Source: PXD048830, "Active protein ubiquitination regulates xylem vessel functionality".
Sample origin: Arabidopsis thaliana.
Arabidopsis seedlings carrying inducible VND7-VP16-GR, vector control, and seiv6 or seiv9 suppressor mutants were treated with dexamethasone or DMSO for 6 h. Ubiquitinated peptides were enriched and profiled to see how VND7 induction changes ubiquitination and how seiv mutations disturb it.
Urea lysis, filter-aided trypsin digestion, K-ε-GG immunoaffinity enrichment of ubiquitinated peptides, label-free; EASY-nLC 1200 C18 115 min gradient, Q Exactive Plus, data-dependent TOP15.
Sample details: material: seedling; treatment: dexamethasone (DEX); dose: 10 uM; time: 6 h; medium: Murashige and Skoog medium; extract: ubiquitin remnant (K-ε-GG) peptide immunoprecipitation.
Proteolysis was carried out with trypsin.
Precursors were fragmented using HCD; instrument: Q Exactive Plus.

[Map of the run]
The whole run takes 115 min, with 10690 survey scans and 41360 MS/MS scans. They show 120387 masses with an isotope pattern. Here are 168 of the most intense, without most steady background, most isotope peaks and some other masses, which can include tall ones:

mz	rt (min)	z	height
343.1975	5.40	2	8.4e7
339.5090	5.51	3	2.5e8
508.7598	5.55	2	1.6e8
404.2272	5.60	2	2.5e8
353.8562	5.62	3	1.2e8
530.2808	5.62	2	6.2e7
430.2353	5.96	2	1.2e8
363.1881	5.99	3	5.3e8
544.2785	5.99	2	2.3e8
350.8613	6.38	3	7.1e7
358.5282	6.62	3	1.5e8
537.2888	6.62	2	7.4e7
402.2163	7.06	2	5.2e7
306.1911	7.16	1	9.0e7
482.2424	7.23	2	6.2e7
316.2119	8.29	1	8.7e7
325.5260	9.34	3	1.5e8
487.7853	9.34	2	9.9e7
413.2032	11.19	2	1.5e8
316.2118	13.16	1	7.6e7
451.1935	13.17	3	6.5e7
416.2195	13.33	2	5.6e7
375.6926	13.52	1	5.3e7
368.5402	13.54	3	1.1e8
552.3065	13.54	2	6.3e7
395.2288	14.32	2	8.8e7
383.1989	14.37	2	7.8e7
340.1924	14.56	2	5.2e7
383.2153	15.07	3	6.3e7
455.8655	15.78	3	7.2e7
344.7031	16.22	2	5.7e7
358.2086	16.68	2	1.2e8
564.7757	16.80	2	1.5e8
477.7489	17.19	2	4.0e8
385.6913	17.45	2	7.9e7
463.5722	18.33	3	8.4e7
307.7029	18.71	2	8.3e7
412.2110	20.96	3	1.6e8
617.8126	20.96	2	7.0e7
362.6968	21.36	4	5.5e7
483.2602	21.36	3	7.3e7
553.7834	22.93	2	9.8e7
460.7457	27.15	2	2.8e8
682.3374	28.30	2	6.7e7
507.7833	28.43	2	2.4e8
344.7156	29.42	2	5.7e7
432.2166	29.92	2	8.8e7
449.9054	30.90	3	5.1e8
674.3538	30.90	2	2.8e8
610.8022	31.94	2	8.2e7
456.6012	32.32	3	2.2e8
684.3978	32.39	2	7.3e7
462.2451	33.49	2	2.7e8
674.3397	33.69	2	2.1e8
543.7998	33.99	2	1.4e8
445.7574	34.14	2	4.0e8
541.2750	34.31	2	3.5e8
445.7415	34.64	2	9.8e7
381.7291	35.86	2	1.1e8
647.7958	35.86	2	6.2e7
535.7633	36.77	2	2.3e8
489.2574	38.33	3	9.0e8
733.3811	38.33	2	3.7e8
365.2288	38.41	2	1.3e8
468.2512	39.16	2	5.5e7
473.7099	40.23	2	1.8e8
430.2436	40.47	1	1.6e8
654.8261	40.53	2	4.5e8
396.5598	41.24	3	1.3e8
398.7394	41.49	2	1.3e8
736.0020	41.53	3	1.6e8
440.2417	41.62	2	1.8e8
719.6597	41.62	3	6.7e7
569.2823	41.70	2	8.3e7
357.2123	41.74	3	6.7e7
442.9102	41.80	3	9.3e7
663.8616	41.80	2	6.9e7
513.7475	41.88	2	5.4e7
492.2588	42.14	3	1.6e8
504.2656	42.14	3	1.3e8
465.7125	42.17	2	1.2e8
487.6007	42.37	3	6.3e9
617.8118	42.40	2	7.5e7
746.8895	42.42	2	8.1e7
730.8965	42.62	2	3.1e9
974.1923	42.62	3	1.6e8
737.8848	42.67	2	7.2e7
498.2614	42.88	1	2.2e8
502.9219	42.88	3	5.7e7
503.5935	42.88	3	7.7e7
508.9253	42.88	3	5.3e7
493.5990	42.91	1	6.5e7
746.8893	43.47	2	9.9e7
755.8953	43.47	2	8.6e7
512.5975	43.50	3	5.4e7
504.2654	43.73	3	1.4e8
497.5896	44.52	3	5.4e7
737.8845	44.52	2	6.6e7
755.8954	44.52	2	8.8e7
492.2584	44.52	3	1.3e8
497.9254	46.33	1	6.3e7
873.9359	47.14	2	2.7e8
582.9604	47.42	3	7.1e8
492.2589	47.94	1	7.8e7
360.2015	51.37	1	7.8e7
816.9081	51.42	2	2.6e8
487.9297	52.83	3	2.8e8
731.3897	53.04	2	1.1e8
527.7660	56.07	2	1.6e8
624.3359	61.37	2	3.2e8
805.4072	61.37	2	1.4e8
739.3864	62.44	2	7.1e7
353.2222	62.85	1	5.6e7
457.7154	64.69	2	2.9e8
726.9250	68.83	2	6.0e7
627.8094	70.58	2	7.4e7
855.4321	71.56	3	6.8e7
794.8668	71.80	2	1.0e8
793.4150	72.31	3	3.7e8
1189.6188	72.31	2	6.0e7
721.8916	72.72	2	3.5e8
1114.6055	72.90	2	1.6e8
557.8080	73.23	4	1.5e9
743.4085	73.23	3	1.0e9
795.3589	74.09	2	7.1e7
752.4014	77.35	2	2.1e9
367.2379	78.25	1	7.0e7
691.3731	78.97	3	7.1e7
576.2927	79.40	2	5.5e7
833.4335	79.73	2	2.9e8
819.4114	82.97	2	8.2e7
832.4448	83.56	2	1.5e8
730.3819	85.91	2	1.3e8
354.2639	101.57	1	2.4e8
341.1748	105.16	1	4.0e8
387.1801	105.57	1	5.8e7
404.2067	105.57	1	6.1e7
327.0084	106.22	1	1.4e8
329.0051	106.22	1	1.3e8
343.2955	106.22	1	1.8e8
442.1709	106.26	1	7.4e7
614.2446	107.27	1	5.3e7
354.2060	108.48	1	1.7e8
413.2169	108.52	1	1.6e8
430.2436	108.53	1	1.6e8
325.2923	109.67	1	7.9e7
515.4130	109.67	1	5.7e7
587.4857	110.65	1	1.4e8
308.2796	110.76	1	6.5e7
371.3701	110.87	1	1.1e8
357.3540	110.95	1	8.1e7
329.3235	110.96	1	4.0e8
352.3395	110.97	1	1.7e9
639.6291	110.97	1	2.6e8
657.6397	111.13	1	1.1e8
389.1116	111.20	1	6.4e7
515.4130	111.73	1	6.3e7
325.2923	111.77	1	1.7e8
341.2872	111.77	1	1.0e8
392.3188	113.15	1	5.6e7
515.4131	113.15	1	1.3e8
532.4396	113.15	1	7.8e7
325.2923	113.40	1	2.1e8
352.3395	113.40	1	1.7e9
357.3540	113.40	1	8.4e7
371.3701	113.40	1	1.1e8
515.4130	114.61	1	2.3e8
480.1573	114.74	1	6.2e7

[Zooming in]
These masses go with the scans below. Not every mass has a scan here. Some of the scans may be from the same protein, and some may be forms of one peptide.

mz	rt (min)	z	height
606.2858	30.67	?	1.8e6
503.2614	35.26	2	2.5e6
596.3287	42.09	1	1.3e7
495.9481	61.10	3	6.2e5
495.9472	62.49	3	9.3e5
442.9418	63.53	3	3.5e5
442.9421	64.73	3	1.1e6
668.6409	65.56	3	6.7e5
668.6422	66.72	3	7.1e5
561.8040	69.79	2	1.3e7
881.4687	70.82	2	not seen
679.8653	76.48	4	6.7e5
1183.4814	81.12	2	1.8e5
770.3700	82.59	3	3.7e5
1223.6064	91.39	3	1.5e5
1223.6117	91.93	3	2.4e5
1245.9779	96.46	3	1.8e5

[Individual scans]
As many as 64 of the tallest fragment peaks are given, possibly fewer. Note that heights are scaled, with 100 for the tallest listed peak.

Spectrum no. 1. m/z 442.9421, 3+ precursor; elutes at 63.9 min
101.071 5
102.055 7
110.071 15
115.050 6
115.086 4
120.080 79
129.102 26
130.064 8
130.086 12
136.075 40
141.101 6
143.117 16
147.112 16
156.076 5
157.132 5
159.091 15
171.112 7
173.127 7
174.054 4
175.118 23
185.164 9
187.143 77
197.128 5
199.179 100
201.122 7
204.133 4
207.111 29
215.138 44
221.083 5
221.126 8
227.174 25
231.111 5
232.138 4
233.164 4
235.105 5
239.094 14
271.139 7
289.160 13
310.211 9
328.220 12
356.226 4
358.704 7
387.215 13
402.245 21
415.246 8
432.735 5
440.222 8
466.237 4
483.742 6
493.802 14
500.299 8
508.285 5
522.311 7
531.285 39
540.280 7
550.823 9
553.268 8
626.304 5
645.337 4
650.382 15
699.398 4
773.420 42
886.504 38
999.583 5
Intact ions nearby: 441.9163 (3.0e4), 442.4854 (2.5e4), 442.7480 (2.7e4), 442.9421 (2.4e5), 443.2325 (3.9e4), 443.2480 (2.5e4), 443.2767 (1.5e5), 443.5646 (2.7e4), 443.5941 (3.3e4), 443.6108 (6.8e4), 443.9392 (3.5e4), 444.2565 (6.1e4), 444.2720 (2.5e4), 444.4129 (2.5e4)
Fragment assignments:
175.12  y1
289.16  y2
402.25  y3
531.29  y4
773.42  y5
387.22  y5++
886.50  y6
999.58  y7
500.30  y7++
550.82  y8++
227.17  b2
328.22  b3
310.21  b3-H2O
199.18  a2
102.06  E immonium
Best candidate: LITLIK[+114.0429]ELNR (99%)
From: Nuclear pore complex protein NUP205 (NUP205, F4KBW6)

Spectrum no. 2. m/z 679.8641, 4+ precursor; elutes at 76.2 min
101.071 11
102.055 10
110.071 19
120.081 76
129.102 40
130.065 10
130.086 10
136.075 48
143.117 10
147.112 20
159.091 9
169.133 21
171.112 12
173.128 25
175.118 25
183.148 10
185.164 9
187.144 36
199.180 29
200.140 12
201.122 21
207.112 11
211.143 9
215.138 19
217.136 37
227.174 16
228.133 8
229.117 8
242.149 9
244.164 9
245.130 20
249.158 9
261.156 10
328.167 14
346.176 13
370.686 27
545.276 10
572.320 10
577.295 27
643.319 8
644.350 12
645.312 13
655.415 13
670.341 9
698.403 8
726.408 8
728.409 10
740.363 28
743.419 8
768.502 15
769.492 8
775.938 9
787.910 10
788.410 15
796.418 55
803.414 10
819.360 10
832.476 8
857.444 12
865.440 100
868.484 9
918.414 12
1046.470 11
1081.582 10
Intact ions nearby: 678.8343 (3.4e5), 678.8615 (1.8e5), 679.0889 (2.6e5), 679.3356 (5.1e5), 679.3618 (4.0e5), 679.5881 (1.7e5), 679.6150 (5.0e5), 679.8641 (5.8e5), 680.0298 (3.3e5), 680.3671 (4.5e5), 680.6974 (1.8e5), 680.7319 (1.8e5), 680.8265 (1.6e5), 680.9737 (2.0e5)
Fragment assignments:
175.12  y1
572.32  y4
728.41  y6
788.41  y13++
865.44  y15++
577.30  y15+++
227.17  b2
698.40  b7
1081.58  y8-H2O
868.48  b9-H2O
199.18  a2
101.07  Q immonium
102.06  E immonium
110.07  H immonium
120.08  F immonium
Best candidate: LLEATGISTVPGSGFGQK[+114.0429]EGVFHLR as its M+2 isotope (70%)
From: Glutamate--glyoxylate aminotransferase 1 (GGAT1, Q9LR30) (or a close relative), if the peptide is right

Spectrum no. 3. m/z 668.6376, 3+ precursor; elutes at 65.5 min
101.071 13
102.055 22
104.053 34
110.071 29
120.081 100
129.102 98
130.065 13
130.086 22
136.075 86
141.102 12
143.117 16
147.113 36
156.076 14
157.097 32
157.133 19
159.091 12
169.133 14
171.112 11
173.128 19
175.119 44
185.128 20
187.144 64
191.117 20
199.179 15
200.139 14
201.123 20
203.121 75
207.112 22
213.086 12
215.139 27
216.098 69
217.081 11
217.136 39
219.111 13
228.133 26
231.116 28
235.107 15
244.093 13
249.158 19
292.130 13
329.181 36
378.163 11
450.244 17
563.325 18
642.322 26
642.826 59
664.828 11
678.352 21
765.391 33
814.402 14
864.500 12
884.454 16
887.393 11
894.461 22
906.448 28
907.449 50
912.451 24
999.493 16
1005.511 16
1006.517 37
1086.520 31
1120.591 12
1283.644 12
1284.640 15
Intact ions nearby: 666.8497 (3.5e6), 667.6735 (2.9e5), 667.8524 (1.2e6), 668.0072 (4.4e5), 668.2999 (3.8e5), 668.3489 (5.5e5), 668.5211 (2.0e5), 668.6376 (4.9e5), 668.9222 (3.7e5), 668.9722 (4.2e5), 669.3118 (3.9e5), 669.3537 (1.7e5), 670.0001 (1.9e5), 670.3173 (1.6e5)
Fragment assignments:
175.12  y1
450.24  y3
563.33  y4
678.35  y5
765.39  y6
912.45  y7
999.49  y8
1086.52  y9
664.83  y10++
887.39  y14++
231.12  b2
894.46  y7-H2O
203.12  a2
101.07  Q immonium
102.06  E immonium
104.05  M immonium
120.08  F immonium
Best candidate: MVENDSK[+114.0429]SSFSDLFQR (90%)
From: Sugar transporter ERD6-like 17 (SFP1, Q94CI7)

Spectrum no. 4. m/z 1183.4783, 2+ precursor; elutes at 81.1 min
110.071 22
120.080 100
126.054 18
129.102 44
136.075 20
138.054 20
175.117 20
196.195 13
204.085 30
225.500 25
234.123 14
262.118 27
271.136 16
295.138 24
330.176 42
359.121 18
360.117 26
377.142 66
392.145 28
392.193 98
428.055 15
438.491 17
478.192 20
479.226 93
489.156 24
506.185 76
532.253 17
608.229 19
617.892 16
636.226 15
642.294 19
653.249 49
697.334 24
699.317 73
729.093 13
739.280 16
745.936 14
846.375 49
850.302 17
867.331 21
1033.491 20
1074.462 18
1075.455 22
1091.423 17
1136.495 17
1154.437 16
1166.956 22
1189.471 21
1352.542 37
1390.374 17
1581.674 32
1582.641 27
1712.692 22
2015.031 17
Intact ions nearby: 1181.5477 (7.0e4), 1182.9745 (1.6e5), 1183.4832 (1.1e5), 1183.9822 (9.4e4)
Fragment assignments:
392.19  y2
479.23  y3
642.29  y4
699.32  y5
846.38  y6
1074.46  y8
1189.47  y9
1352.54  y10
1581.67  y12
1712.69  y13
262.12  b2
377.14  b3
506.19  b4
653.25  b5
360.12  b3-NH3
489.16  b4-NH3
636.23  b5-NH3
867.33  b7-H2O
234.12  a2
478.19  a4
330.18  int. SK[+114.0429]
392.15  int. DEF
120.08  F immonium
136.08  Y immonium
Best candidate: FNDEFMTQYDNNFGYSK[+114.0429]M as its M+1 isotope (95%)
From: Glutamate--glyoxylate aminotransferase 1 (GGAT1, Q9LR30)

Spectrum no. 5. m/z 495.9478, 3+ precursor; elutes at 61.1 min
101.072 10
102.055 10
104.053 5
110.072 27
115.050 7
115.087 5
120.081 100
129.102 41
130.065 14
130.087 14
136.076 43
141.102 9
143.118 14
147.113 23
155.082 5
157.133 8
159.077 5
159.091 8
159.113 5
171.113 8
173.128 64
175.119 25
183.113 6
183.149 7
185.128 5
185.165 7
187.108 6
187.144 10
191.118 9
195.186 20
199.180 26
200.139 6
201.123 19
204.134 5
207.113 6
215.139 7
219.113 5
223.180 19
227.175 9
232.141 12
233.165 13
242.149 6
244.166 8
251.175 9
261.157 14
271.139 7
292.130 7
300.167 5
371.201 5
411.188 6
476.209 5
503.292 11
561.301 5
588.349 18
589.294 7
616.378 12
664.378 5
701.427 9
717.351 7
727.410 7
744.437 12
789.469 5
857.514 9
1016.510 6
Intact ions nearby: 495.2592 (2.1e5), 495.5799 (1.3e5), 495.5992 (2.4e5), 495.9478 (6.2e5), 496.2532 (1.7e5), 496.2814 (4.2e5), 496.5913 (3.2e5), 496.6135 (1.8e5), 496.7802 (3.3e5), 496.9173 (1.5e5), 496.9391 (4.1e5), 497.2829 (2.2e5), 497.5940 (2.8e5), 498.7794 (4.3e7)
Fragment assignments:
147.11  y1
261.16  y2
503.29  y3
616.38  y4
744.44  y5
857.51  y6
201.12  b2
129.10  y1-H2O
130.09  y1-NH3
727.41  y5-NH3
183.11  b2-H2O
173.13  a2
101.07  Q immonium
102.06  E immonium
Best candidate: SIEEGLLQLK[+114.0429]NK (99%)
From: Sugar transporter ERD6-like 17 (SFP1, Q94CI7)

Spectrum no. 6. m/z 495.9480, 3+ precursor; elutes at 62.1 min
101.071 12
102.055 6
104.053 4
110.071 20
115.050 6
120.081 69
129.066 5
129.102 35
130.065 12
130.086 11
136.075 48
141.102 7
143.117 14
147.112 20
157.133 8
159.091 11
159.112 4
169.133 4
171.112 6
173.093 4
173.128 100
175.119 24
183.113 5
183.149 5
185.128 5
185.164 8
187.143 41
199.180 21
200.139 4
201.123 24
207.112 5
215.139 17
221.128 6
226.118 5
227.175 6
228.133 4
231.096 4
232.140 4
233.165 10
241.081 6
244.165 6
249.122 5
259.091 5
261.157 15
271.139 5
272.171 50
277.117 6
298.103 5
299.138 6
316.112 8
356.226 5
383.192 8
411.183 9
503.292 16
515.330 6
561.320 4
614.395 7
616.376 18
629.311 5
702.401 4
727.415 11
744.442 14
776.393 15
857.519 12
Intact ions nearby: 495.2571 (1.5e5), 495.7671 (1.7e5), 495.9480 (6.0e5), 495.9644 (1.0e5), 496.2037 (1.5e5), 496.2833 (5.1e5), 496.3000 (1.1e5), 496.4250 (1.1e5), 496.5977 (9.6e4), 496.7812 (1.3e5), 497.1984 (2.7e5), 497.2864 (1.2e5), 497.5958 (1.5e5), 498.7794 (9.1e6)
The same precursor as scan 5. Shared peaks include scan 5's b2, y1, y2, y3, y4, y5 and y6.
Fragment assignments:
147.11  y1
261.16  y2
503.29  y3
616.38  y4
744.44  y5
857.52  y6
201.12  b2
629.31  b6
129.10  y1-H2O
130.09  y1-NH3
727.42  y5-NH3
183.11  b2-H2O
173.13  a2
298.10  int. EEG-H2O
316.11  int. EEG
101.07  Q immonium
102.06  E immonium
Best candidate: SIEEGLLQLK[+114.0429]NK (99%)
From: Sugar transporter ERD6-like 17 (SFP1, Q94CI7)

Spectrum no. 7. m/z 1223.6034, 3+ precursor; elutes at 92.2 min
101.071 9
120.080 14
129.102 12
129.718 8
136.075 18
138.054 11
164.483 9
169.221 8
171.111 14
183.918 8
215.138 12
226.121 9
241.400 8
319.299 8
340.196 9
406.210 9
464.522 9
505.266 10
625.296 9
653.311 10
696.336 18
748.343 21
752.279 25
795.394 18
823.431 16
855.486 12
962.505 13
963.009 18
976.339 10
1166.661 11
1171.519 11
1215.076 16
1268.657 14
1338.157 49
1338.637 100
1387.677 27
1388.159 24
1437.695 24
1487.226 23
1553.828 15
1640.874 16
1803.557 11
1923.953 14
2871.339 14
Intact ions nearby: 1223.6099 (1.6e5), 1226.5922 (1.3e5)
Fragment assignments: no ion series assigned
Best candidate: unidentified

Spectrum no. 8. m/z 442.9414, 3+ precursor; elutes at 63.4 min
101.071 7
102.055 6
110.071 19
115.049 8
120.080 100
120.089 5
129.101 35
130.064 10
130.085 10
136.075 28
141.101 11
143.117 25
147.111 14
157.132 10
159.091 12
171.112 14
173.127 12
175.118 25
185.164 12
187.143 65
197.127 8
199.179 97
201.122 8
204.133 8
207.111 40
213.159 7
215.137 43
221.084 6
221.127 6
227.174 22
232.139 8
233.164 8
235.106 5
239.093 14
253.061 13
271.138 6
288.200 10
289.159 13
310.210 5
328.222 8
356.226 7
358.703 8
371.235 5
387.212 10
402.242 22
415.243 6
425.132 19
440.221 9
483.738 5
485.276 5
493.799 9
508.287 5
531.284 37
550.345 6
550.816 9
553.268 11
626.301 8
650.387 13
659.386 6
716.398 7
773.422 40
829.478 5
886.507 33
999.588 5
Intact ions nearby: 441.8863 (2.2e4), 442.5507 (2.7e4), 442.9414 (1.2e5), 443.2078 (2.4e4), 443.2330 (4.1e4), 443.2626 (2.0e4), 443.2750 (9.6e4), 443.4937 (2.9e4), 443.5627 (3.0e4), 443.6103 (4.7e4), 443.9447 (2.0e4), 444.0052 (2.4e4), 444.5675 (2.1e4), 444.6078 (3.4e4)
The same precursor as scan 1. The peaks in common include scan 1's y2, y3, y4, y5, y5++, y6, y7 and y8++.
Fragment assignments:
175.12  y1
289.16  y2
402.24  y3
531.28  y4
773.42  y5
387.21  y5++
886.51  y6
999.59  y7
550.82  y8++
227.17  b2
328.22  b3
310.21  b3-H2O
199.18  a2
102.06  E immonium
Best candidate: LITLIK[+114.0429]ELNR (99%)
From: Nuclear pore complex protein NUP205 (NUP205, F4KBW6)

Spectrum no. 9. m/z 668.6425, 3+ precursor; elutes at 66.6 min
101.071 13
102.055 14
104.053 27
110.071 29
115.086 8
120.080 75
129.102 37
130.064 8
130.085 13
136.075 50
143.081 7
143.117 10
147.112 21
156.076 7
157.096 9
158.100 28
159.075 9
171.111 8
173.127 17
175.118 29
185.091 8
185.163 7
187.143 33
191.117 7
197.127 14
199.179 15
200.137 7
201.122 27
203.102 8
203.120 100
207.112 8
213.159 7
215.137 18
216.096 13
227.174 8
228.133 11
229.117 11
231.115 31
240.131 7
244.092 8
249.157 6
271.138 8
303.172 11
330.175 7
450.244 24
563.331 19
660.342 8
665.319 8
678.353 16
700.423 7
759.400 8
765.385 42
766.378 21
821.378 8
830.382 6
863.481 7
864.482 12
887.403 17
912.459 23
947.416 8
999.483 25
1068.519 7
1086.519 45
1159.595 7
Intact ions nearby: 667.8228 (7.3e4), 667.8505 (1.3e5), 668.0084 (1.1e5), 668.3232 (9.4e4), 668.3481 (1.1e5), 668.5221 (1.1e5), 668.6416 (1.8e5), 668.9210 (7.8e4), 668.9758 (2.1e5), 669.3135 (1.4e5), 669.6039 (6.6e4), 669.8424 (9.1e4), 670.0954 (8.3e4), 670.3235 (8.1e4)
The same precursor as scan 3. Shared peaks include that scan's y3, y4, y5, y6, y7, y8, y9 and y14++.
Fragment assignments:
175.12  y1
303.17  y2
450.24  y3
563.33  y4
678.35  y5
765.39  y6
912.46  y7
999.48  y8
1086.52  y9
887.40  y14++
231.12  b2
660.34  y5-H2O
1068.52  y9-H2O
203.12  a2
201.12  int. VE-CO
216.10  int. EN-CO
229.12  int. VE
244.09  int. EN
330.18  int. SK[+114.0429]
101.07  Q immonium
102.06  E immonium
104.05  M immonium
120.08  F immonium
Best candidate: MVENDSK[+114.0429]SSFSDLFQR (99%)
From: Sugar transporter ERD6-like 17 (SFP1, Q94CI7)

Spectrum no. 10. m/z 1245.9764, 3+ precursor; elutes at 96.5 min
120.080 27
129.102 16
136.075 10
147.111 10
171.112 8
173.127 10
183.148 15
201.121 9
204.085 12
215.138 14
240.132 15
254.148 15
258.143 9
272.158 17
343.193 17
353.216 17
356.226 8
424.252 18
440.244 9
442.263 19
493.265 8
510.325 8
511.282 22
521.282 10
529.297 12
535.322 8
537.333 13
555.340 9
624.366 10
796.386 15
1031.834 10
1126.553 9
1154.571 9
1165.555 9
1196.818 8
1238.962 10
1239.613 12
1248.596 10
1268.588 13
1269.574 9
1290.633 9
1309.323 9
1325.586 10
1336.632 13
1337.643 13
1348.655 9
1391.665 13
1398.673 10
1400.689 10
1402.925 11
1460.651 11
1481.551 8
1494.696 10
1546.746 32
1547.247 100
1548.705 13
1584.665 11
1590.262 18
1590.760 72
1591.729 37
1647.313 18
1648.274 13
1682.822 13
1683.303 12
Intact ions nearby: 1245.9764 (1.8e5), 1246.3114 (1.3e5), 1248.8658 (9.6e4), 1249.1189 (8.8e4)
Fragment assignments:
521.28  y4
1268.59  y11
1590.76  y14
1248.60  y22++
1391.67  y25++
1546.75  y28++
1590.26  y29++
171.11  b2
258.14  b3
442.26  b5
555.34  b6
240.13  b3-H2O
353.22  b4-H2O
424.25  b5-H2O
537.33  b6-H2O
624.37  b7-H2O
1239.61  prec-NH3+++
254.15  int. ASI-H2O
272.16  int. ASI
343.19  int. ASIA
120.08  F immonium
136.08  Y immonium
1547.25  y28++ M+1
Best candidate: VASIALSPNVSAQIFMGLMVNPPKPGDISYDQFAR as its M+2 isotope (35%); else VASIALSPN[+0.9840]VSAQIFMGLMVNPPKPGDISYDQFAR as its M+1 isotope (30%); else VASIALSPNVSAQIFMGLMVN[+0.9840]PPKPGDISYDQFAR as its M+1 isotope (10%); else VASIALSPNVSAQIFMGLMVNPPKPGDISYDQ[+0.9840]FAR as its M+1 isotope (10%)
From: Glutamate--glyoxylate aminotransferase 1 (GGAT1, Q9LR30)

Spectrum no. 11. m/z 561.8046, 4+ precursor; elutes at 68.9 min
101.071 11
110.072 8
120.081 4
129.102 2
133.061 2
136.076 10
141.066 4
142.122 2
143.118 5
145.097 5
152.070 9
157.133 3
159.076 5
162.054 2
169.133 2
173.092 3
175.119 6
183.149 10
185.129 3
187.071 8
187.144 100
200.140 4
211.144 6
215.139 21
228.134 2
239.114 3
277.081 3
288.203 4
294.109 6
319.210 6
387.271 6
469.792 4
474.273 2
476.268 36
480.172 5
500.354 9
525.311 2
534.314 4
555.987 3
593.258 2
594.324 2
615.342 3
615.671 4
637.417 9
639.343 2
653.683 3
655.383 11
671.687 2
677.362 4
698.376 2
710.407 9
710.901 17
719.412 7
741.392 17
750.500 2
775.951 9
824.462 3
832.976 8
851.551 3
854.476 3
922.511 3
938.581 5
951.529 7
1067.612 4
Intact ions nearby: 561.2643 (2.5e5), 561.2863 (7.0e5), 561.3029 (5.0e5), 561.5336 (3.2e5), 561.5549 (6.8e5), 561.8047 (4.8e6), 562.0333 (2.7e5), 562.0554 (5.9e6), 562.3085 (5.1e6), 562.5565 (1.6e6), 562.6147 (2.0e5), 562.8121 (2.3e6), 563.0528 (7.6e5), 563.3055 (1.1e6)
Fragment assignments: no ion series assigned
Best candidate: unknown

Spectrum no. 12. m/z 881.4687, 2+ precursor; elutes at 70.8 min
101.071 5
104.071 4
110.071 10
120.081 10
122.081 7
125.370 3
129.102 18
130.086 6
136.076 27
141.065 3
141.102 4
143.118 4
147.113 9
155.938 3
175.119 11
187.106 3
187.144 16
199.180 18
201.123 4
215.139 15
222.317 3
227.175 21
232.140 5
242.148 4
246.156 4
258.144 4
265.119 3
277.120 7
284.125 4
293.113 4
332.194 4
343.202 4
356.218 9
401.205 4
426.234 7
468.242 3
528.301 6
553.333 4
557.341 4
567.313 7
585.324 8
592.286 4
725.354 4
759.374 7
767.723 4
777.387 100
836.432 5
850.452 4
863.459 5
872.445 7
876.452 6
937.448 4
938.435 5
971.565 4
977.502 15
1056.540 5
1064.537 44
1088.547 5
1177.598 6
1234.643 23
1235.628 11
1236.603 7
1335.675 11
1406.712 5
Fragment assignments:
147.11  y1
332.19  y3
777.39  y8
876.45  y9
977.50  y10
1064.54  y11
1234.64  y13
1335.68  y14
1406.71  y15
227.18  b2
356.22  b3
528.30  b5
585.32  b6
129.10  y1-H2O
130.09  y1-NH3
258.14  y2-NH3
759.37  y8-H2O
567.31  b6-H2O
199.18  a2
201.12  int. IS
101.07  Q immonium
120.08  F immonium
Best candidate: LLEATGISTVPGSGFGQK (99%)
From: Glutamate--glyoxylate aminotransferase 1 (GGAT1, Q9LR30) (or a close relative)

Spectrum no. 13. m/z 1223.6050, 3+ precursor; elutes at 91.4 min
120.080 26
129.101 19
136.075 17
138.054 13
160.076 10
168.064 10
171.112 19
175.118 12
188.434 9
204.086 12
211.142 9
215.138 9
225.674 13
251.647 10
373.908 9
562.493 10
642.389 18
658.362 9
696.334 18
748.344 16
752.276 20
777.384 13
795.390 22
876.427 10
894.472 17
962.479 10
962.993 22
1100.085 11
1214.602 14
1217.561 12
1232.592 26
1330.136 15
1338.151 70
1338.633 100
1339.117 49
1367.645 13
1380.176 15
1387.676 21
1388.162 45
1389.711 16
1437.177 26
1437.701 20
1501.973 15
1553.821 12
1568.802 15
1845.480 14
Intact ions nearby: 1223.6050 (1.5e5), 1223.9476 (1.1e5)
Fragment assignments:
642.39  y5
962.99  y16++
1232.59  y21++
1338.63  y23++
1388.16  y24++
1437.70  y25++
171.11  b2
696.33  b7
795.39  b8
894.47  b9
129.10  y1-H2O
1330.14  y23-NH3++
777.38  b8-H2O
211.14  int. PI
120.08  F immonium
136.08  Y immonium
Best candidate: VAASGFYVVVPDYFGGDPYNPSNQ[+0.9840]DRPIPVWIK (35%); else VAASGFYVVVPDYFGGDPYNPSN[+0.9840]QDRPIPVWIK (30%); else VAASGFYVVVPDYFGGDPYN[+0.9840]PSNQDRPIPVWIK (15%)
From: Dienelactone hydrolase domain-containing protein (At3g23600, A0A654FBX6)

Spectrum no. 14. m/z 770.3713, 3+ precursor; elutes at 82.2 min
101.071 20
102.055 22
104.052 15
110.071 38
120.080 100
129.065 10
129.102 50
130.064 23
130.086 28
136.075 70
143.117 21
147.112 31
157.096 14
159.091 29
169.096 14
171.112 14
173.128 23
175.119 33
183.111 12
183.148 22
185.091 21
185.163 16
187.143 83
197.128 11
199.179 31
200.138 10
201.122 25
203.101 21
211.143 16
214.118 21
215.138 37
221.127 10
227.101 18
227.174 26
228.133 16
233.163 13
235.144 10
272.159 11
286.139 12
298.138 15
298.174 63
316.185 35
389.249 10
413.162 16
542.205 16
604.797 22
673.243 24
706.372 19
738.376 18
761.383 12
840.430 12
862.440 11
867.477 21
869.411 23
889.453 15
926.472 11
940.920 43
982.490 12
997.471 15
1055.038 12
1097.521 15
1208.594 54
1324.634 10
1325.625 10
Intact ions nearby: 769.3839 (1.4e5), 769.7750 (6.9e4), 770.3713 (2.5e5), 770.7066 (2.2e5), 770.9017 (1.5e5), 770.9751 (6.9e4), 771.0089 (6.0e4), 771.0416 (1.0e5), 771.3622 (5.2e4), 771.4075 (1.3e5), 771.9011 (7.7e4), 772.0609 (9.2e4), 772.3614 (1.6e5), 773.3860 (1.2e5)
Fragment assignments:
147.11  y1
389.25  y2
738.38  y5
869.41  y6
982.49  y7
1208.59  y9
604.80  y9++
940.92  y15++
997.47  y16++
203.10  b2
316.19  b3
129.10  y1-H2O
130.09  y1-NH3
185.09  b2-H2O
298.17  b3-H2O
298.14  int. PAE
413.16  int. PAED
542.21  int. PAEDE
673.24  int. PAEDEM
102.06  E immonium
104.05  M immonium
120.08  F immonium
Best candidate: TTILPAEDEMPEIMDSFK[+114.0429]K (99%)
From: Glutamate--glyoxylate aminotransferase 1 (GGAT1, Q9LR30)

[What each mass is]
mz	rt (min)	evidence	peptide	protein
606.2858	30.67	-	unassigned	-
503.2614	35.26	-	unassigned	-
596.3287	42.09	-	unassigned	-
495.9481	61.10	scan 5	SIEEGLLQLK[+114.0429]NK	SFP1
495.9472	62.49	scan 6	SIEEGLLQLK[+114.0429]NK	SFP1
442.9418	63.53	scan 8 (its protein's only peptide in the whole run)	LITLIK[+114.0429]ELNR	NUP205 (rests on one peptide)
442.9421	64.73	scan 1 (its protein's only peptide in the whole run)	LITLIK[+114.0429]ELNR	NUP205 (rests on one peptide)
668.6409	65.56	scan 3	MVENDSK[+114.0429]SSFSDLFQR	SFP1
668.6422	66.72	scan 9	MVENDSK[+114.0429]SSFSDLFQR	SFP1
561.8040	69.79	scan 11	unassigned	-
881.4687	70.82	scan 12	LLEATGISTVPGSGFGQK	GGAT1 (or a close relative)
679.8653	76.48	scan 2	LLEATGISTVPGSGFGQK[+114.0429]EGVFHLR as its M+2 isotope (uncertain)	GGAT1 (or a close relative), if the peptide is right
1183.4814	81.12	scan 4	FNDEFMTQYDNNFGYSK[+114.0429]M as its M+1 isotope	GGAT1
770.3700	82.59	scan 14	TTILPAEDEMPEIMDSFK[+114.0429]K	GGAT1
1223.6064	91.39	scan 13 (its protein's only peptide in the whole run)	VAASGFYVVVPDYFGGDPYNPSNQ[+0.9840]DRPIPVWIK (site uncertain)	Dienelactone hydrolase domain-containing protein (A0A654FBX6) (rests on one peptide)
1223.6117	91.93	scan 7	unassigned	-
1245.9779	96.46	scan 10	VASIALSPNVSAQIFMGLMVNPPKPGDISYDQFAR as its M+2 isotope (uncertain)	GGAT1

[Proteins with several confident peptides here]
- Scans 3, 5, 6 and 9: 2 peptides of Sugar transporter ERD6-like 17 (SFP1, Q94CI7). These scans cover residues 8-19 and 246-261 of its 474 residues.
- Scans 4, 10, 12 and 14: 4 peptides of Glutamate--glyoxylate aminotransferase 1 (GGAT1, Q9LR30). These scans cover residues 320-354, 420-437 and 445-481 of its 481 residues. 1 of the peptides could also come from a close relative. Scan 2 may belong here too.